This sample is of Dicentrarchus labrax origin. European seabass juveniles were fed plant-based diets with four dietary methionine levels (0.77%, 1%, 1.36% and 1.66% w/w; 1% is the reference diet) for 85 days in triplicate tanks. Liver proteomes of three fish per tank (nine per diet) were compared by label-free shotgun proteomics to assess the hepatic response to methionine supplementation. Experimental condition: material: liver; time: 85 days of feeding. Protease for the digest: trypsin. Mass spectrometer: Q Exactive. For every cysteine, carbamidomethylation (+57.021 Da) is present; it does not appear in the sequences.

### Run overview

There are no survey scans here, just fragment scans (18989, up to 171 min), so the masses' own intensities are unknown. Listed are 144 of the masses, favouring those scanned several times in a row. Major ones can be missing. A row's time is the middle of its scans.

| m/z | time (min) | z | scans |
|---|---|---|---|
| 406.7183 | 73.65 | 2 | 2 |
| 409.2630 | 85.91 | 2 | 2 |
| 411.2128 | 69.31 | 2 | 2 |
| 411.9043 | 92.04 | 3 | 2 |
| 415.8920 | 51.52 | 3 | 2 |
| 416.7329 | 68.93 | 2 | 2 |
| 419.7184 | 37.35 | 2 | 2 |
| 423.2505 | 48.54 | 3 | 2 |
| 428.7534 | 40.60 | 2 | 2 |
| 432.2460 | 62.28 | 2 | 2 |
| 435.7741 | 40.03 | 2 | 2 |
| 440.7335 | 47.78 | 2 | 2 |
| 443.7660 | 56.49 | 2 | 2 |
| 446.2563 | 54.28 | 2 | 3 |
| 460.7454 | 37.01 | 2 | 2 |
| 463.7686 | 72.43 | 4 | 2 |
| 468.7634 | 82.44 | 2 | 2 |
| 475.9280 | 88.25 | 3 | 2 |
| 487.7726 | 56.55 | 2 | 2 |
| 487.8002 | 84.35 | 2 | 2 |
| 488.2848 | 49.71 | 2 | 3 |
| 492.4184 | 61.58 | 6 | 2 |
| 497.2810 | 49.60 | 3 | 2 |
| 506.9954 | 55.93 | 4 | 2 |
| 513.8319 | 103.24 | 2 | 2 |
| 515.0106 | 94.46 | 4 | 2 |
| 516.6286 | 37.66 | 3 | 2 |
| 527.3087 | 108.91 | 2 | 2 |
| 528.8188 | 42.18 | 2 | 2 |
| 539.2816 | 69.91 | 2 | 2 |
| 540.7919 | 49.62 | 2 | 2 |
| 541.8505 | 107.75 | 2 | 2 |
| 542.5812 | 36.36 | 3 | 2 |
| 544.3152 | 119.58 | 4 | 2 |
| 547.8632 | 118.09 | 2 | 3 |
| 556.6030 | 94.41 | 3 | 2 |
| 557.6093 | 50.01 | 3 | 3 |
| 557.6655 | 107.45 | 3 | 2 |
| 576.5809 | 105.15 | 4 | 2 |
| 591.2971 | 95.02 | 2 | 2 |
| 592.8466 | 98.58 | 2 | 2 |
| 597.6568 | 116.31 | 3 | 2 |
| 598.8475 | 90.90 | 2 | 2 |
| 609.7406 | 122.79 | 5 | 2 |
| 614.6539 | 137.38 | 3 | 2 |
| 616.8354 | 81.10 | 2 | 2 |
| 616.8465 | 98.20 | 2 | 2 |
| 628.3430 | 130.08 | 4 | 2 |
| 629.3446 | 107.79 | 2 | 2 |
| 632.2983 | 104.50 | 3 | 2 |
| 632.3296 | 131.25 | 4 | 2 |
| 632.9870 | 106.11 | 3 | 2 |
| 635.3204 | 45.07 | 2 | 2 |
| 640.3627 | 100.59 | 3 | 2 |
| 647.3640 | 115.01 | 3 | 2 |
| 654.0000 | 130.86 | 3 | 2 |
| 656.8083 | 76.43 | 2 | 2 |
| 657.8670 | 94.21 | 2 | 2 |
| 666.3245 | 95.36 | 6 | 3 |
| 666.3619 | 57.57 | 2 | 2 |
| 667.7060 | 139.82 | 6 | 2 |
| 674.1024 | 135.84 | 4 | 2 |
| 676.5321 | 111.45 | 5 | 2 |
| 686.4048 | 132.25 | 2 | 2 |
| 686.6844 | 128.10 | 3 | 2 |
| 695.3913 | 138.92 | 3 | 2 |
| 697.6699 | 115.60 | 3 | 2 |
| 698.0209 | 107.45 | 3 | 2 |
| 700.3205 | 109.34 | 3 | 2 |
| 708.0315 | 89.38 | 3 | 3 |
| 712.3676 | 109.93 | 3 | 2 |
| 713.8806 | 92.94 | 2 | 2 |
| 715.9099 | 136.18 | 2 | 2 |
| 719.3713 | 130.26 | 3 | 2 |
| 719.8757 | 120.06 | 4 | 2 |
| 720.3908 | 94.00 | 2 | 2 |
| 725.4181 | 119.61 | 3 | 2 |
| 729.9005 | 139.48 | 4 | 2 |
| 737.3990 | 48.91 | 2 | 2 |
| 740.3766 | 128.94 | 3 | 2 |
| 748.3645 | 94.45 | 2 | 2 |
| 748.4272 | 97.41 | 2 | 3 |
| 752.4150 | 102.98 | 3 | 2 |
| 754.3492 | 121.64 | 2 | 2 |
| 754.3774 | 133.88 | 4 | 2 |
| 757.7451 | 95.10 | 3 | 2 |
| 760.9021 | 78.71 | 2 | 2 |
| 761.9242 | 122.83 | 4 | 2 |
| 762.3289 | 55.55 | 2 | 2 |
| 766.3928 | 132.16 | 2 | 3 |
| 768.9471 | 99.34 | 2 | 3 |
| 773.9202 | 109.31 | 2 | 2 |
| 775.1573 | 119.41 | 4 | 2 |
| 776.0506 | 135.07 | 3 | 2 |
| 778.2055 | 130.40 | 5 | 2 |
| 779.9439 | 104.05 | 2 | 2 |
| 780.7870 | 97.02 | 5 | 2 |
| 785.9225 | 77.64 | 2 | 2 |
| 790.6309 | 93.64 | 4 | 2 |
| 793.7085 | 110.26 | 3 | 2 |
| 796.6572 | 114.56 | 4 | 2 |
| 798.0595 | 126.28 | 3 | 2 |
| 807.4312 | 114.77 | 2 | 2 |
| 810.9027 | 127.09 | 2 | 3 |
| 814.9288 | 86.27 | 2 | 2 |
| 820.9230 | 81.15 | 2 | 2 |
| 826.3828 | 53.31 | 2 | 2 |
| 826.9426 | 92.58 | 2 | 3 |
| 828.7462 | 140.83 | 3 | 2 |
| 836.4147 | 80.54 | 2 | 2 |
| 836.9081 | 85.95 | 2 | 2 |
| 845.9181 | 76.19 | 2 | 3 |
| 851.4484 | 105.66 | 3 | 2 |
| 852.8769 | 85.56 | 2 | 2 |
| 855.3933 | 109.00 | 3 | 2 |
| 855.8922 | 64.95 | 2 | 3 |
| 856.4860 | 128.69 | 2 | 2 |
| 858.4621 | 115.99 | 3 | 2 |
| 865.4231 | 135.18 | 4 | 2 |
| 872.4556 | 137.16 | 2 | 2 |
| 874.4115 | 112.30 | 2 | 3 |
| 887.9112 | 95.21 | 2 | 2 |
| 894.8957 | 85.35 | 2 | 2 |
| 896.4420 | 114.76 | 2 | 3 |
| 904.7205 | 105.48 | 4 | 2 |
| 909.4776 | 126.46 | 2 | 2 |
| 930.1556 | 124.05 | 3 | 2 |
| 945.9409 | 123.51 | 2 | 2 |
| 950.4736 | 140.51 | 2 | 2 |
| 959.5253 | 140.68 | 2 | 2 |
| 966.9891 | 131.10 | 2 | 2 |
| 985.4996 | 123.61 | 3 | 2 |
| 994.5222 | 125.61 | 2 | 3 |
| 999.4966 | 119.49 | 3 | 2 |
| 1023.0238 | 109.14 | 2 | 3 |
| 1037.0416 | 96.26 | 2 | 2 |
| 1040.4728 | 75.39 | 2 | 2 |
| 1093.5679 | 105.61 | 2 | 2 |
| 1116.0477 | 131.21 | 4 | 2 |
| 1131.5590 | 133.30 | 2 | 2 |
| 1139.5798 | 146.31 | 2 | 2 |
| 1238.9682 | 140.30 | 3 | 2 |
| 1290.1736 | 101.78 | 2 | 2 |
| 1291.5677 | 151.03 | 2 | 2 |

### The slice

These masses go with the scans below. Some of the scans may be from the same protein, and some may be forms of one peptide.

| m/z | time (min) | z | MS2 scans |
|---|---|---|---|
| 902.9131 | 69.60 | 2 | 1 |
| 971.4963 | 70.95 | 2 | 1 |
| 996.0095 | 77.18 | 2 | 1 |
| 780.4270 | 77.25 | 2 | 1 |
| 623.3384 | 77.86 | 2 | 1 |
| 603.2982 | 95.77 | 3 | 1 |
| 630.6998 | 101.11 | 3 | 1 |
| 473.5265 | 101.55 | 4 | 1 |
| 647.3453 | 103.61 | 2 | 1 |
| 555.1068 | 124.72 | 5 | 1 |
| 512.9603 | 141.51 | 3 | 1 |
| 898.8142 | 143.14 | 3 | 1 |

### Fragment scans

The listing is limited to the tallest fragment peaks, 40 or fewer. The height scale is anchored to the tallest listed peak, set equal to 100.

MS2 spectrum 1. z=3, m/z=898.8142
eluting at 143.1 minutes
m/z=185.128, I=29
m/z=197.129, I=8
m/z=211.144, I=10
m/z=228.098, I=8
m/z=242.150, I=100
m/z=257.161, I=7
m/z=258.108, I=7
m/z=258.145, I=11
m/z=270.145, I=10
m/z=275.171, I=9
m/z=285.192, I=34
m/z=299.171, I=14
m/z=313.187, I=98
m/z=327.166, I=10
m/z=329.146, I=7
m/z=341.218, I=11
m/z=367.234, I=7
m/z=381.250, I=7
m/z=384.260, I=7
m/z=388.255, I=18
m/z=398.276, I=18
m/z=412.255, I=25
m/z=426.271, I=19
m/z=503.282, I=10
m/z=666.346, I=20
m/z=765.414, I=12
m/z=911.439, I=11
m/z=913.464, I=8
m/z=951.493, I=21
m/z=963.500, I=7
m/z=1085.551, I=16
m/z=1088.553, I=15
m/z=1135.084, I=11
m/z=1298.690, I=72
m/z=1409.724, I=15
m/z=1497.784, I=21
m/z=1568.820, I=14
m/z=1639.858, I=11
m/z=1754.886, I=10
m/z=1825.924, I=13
Peak annotations:
b2	185.128
PL internal	211.144
b3	242.150
y2-H2O	257.161
ADA internal	258.108
y2-NH3	258.145
y2	275.171
a4	285.192
b4	313.187
ADAA internal	329.146
GAIV internal	341.218
y3	388.255
a5	398.276
b5	426.271
y4	503.282
y5	666.346
y6	765.414
y16++	913.464
y7	951.493
y20++	1085.551
y8	1088.553
y21++	1135.084
y10	1298.690
y11-NH3	1409.724
y12	1497.784
y13	1568.820
y14	1639.858
y15	1754.886
y16	1825.924
Rank 1: AIGAIVGSTVADAAAQPLHWVYDLQK
Match confidence: firm, 99%
Other candidates: -
Source protein: Crystallin J1C (A0A8C4I4B9)

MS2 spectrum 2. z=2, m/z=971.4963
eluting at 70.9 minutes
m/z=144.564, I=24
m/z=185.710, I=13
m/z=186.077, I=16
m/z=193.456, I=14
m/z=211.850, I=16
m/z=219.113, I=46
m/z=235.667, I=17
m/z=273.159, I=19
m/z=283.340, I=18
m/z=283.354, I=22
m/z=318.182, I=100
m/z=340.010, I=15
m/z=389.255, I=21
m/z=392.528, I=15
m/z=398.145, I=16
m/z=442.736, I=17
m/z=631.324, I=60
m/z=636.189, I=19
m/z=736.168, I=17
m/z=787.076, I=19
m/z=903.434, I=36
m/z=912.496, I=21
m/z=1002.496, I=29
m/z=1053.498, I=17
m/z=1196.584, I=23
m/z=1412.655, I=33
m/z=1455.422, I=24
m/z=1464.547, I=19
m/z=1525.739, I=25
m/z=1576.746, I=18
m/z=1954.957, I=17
Peak annotations:
b2	219.113
b3	318.182
y6	631.324
y9	903.434
y10	1002.496
y12	1196.584
y14	1412.655
y15	1525.739
Rank 1: FAVVITDGHVTGNPCGGIK
Match confidence: good, 90%
Other candidates: -
Source protein: Collagen alpha-2(VI) chain (A0A8C4IHD7)

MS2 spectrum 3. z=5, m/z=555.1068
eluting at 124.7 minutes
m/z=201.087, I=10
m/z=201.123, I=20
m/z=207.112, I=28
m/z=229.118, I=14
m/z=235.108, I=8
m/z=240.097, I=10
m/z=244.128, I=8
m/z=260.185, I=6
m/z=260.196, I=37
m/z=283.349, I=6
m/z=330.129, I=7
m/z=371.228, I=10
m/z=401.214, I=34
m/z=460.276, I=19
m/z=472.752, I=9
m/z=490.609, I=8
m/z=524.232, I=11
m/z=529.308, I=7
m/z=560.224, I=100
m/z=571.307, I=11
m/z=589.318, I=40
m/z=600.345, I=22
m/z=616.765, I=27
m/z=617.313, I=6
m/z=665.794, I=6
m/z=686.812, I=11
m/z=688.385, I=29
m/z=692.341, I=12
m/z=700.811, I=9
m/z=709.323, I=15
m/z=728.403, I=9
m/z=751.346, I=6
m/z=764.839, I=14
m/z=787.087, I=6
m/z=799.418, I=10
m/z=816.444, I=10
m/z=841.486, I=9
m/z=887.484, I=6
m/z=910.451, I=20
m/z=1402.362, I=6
Peak annotations:
b2-NH3	240.097
y3	401.214
b8-H2O++	472.752
y4	529.308
y5	600.345
b5-H2O	617.313
y6	728.403
y7	841.486
Rank 1: QQQLHIVDLLDKEIQELQAKPER
Match confidence: tentative, 60%
Other candidates: -
Source protein: Afadin (A0A8C4EHW9), if the peptide is right

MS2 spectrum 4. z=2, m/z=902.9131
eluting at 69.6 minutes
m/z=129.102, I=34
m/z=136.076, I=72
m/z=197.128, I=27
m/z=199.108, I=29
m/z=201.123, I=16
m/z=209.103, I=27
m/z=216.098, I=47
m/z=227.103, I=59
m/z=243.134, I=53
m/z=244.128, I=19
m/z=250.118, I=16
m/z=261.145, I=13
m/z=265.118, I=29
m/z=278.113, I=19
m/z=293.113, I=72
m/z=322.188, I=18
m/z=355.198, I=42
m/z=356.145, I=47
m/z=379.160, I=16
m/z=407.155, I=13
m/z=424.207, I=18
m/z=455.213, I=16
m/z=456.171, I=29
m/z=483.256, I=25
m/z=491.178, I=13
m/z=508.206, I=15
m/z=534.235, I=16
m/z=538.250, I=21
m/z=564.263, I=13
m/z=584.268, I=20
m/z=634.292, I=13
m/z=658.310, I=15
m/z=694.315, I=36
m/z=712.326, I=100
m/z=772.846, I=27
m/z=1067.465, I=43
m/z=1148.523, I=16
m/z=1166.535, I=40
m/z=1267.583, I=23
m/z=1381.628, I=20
Peak annotations:
imm. Y	136.076
PE-CO internal	199.108
VT internal	201.123
TN internal	216.098
PE internal	227.103
y2-H2O	243.134
NY-CO internal	250.118
y2	261.145
YE-CO internal	265.118
NY internal	278.113
YE internal	293.113
PEK internal	355.198
PEE internal	356.145
TNY internal	379.160
NYE internal	407.155
y3	424.207
PEEV internal	455.213
b5	456.171
PEKQ internal	483.256
TNYE internal	508.206
b10++	534.235
y4	538.250
b6	584.268
b12++	634.292
b7-H2O	694.315
b7	712.326
b14++	772.846
b10	1067.465
b11-H2O	1148.523
b11	1166.535
b12	1267.583
b13	1381.628
Rank 1: GGDPEKQPEEVTNYEI
Match confidence: firm, 99%
Other candidates: -
Source protein: NADH dehydrogenase [ubiquinone] 1 beta subcomplex subunit 8, mitochondrial (A0A8P4FUX1)

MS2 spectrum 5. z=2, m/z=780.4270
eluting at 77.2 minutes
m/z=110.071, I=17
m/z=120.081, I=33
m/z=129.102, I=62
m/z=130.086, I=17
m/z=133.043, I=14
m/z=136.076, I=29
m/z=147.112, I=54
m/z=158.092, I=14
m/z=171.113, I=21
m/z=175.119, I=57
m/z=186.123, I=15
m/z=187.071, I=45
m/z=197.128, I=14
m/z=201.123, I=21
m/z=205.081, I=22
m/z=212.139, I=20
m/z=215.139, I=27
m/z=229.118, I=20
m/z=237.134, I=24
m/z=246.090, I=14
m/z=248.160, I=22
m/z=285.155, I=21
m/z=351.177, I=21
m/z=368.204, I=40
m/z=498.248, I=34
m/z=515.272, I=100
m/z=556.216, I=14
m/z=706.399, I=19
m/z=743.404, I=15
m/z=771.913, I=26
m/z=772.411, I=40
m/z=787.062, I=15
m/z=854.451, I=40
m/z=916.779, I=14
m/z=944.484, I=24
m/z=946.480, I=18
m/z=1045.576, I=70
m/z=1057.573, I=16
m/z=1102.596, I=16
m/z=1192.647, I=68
Peak annotations:
y1-NH3	158.092
y1	175.119
EG internal	187.071
b4-NH3	351.177
b4	368.204
y4-NH3	498.248
y4	515.272
b7	706.399
y13-NH3++	743.404
p-NH3++	771.913
p-NH3++ isotope	772.411
y7	854.451
b10	1045.576
b11	1102.596
y10	1192.647
Rank 1: GGPRPQLPIEGPWR
Match confidence: good, 90%
Other candidates: -
Source protein: Crystallin J1C (A0A8C4I4B9)

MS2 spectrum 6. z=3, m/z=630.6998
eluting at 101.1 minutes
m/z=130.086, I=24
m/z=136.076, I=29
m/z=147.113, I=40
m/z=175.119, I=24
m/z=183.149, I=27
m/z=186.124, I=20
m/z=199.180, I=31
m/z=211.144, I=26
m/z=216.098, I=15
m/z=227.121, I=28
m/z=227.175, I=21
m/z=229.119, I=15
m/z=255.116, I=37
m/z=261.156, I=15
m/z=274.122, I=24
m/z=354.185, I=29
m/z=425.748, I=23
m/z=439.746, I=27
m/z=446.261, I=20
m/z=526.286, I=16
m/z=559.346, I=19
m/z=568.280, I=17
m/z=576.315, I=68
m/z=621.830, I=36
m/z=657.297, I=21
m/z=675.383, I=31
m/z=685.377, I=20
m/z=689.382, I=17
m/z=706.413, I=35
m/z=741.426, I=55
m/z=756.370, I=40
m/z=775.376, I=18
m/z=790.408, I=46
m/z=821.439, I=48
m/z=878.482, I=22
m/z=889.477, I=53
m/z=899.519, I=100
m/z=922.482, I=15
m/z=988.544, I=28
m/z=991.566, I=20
Peak annotations:
y1-NH3	130.086
y1	147.113
TGG internal	216.098
y2	261.156
b9++	439.746
PLLSD internal	526.286
y6	689.382
b8	741.426
b9	878.482
y8	899.519
b10	991.566
Rank 1: KTGGLGNIHIPLLSDLNK
Match confidence: good, 90%
Other candidates: -
Source protein: Thioredoxin-dependent peroxide reductase, mitochondrial (A0A8C4GLM6)

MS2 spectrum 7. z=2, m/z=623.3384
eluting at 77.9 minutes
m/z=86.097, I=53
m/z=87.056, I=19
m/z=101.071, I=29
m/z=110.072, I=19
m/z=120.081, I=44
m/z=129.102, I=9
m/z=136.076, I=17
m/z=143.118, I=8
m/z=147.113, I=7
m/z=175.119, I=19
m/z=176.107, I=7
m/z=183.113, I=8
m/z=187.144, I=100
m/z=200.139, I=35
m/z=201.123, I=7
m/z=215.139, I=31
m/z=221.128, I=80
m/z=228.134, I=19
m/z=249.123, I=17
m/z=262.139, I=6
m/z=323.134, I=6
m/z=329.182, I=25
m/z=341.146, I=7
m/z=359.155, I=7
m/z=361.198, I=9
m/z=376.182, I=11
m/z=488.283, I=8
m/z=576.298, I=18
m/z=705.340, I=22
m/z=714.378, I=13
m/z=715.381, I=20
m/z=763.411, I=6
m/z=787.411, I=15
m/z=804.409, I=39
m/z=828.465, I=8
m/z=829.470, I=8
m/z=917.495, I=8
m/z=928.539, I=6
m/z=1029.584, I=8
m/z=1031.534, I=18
Peak annotations:
imm. L/I	86.097
imm. N	87.056
y1-H2O	129.102
y1	147.113
SL-H2O internal	183.113
a2	187.144
LN-CO internal	200.139
SL internal	201.123
b2	215.139
LN internal	228.134
y2	262.139
b3	329.182
y3-NH3	359.155
y3	376.182
y5	576.298
y6	705.340
y7	804.409
y8	917.495
y9	1031.534
Rank 1: TLNIVESLNDK
Match confidence: firm, 99%
Other candidates: -
Source protein: Si:ch211-11k18.4 (A0A8C4ILF0)

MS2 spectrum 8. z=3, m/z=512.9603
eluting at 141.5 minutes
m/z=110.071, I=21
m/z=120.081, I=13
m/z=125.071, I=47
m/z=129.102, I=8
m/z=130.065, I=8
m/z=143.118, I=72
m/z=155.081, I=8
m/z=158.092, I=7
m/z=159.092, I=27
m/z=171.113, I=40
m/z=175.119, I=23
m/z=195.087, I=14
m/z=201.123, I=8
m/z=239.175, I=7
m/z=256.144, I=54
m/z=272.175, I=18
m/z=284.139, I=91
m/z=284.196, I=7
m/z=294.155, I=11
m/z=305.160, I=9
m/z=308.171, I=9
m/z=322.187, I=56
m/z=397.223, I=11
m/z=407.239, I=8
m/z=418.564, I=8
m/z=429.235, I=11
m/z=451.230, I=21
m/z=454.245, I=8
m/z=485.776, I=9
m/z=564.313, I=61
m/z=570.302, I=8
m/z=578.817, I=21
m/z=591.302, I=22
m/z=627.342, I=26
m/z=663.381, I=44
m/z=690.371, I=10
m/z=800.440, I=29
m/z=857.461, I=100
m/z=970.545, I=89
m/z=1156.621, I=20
Peak annotations: no ion series assigned
Rank 1: unidentified

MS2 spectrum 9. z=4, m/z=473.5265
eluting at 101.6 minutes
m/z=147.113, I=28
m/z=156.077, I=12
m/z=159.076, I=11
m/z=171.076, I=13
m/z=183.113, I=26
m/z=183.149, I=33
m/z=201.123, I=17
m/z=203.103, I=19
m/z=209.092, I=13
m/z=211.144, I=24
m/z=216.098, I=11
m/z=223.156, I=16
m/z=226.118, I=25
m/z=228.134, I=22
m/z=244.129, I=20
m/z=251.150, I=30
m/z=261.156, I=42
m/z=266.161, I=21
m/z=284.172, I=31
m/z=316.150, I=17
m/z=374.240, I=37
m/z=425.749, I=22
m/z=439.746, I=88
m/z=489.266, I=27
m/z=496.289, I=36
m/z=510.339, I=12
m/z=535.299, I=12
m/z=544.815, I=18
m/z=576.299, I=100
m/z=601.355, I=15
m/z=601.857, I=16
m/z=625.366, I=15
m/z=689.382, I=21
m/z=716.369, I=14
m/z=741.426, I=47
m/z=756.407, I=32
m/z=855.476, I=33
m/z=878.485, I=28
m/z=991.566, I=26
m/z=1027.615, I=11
Peak annotations:
y1	147.113
TG internal	159.076
LS-H2O internal	183.113
IP-CO internal	183.149
LS internal	201.123
IP internal	211.144
TGG internal	216.098
IH-CO internal	223.156
NI internal	228.134
y2-NH3	244.129
IH internal	251.150
y2	261.156
LSD internal	316.150
y3	374.240
b9++	439.746
y4	489.266
b10++	496.289
b11++	544.815
y5	576.299
b12++	601.355
b12++ isotope	601.857
y6	689.382
b8	741.426
b9	878.485
b10	991.566
Rank 1: KTGGLGNIHIPLLSDLNK at M+1
Match confidence: firm, 99%
Other candidates: -
Source protein: Thioredoxin-dependent peroxide reductase, mitochondrial (A0A8C4GLM6)

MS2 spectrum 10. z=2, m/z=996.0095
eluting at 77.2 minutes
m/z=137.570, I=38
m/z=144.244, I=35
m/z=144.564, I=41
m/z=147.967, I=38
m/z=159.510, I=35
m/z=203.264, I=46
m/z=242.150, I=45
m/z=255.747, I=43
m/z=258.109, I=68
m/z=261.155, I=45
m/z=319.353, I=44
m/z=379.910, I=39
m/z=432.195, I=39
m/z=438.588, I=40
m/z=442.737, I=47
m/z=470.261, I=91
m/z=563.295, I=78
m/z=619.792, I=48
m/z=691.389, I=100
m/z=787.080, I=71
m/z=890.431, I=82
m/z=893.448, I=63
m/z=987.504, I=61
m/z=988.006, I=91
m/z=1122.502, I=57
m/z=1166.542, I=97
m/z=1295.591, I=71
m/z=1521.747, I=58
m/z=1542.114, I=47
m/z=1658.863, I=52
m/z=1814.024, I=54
Peak annotations:
b4	470.261
y5	563.295
y6	691.389
y8	893.448
p-NH3++	987.504
p-NH3++ isotope	988.006
y11	1166.542
y12	1295.591
y14	1521.747
Rank 1: VLQEILETGDSDKPSGFR
Match confidence: good, 90%
Other candidates: -
Source protein: PDZ and LIM domain 1 (elfin) (pdlim1, A0A8P4G8V3)

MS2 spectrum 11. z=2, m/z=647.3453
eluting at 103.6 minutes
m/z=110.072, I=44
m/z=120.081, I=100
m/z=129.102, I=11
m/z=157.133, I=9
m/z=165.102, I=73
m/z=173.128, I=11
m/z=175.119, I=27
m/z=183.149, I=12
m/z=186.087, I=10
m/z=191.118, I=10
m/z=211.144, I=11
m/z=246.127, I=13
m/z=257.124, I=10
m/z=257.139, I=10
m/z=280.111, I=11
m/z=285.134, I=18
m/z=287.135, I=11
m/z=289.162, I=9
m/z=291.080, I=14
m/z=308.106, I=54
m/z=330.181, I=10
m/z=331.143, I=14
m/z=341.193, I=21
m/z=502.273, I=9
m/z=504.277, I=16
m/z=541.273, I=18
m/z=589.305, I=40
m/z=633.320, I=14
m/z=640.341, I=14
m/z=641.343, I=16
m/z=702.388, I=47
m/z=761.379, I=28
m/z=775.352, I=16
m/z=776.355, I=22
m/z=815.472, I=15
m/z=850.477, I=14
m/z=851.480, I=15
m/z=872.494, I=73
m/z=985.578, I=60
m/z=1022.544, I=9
Peak annotations: no ion series assigned
Rank 1: no peptide assigned

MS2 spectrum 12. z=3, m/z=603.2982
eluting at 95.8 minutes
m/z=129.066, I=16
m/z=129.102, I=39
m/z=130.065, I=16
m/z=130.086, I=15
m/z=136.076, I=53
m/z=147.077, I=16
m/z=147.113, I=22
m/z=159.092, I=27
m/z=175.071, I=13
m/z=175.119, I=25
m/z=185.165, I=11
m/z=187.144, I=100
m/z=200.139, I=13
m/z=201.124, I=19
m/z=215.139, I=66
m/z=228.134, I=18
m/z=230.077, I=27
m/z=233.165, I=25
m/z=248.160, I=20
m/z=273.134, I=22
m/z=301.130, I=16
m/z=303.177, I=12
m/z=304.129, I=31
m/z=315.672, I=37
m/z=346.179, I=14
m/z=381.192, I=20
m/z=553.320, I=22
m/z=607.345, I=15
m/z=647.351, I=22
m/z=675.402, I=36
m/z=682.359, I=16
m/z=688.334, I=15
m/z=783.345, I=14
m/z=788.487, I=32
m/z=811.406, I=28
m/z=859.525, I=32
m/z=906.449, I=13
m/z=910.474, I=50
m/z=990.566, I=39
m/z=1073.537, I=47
Peak annotations:
imm. Y	136.076
a2	147.077
imm. W	159.092
b2	175.071
y1	175.119
y2	303.177
b3-H2O	304.129
y4	553.320
y5	682.359
y6	811.406
y7	910.474
y8	1073.537
Rank 1: SSFINWYVEEHIQR
Match confidence: firm, 99%
Other candidates: -
Source protein: Si:ch211-11k18.4 (A0A8C4ILF0)
Probably co-isolated: TLMALGSLAVTK (2+), giving y1 147.113, b2 215.139, y2 248.160, b3 346.179, y7 675.402, y8 788.487, y9 859.525, y10 990.566

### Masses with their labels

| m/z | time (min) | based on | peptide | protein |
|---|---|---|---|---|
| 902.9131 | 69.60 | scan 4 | GGDPEKQPEEVTNYEI | NADH dehydrogenase [ubiquinone] 1 beta subcomplex subunit 8, mitochondrial (A0A8P4FUX1) |
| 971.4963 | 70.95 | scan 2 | FAVVITDGHVTGNPCGGIK | Collagen alpha-2(VI) chain (A0A8C4IHD7) |
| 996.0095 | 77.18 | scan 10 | VLQEILETGDSDKPSGFR | pdlim1 |
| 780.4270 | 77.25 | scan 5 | GGPRPQLPIEGPWR | Crystallin J1C (A0A8C4I4B9) |
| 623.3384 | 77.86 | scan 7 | TLNIVESLNDK | Si:ch211-11k18.4 (A0A8C4ILF0) |
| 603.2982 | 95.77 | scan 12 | SSFINWYVEEHIQR | Si:ch211-11k18.4 (A0A8C4ILF0) |
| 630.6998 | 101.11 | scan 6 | KTGGLGNIHIPLLSDLNK | Thioredoxin-dependent peroxide reductase, mitochondrial (A0A8C4GLM6) |
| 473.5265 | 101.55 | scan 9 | KTGGLGNIHIPLLSDLNK at M+1 | Thioredoxin-dependent peroxide reductase, mitochondrial (A0A8C4GLM6) |
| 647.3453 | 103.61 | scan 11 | unknown | - |
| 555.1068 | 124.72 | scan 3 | QQQLHIVDLLDKEIQELQAKPER (uncertain) | Afadin (A0A8C4EHW9), if the peptide is right |
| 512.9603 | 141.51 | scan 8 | unknown | - |
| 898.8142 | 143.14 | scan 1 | AIGAIVGSTVADAAAQPLHWVYDLQK | Crystallin J1C (A0A8C4I4B9) |

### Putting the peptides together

- Scans 1 and 5: 2 peptides of Crystallin J1C (A0A8C4I4B9). These scans cover residues 9-34 and 114-127 of its 315 residues.
- Scans 7 and 12: 2 peptides of Si:ch211-11k18.4 (A0A8C4ILF0). These scans cover residues 72-85 and 195-205 of its 447 residues.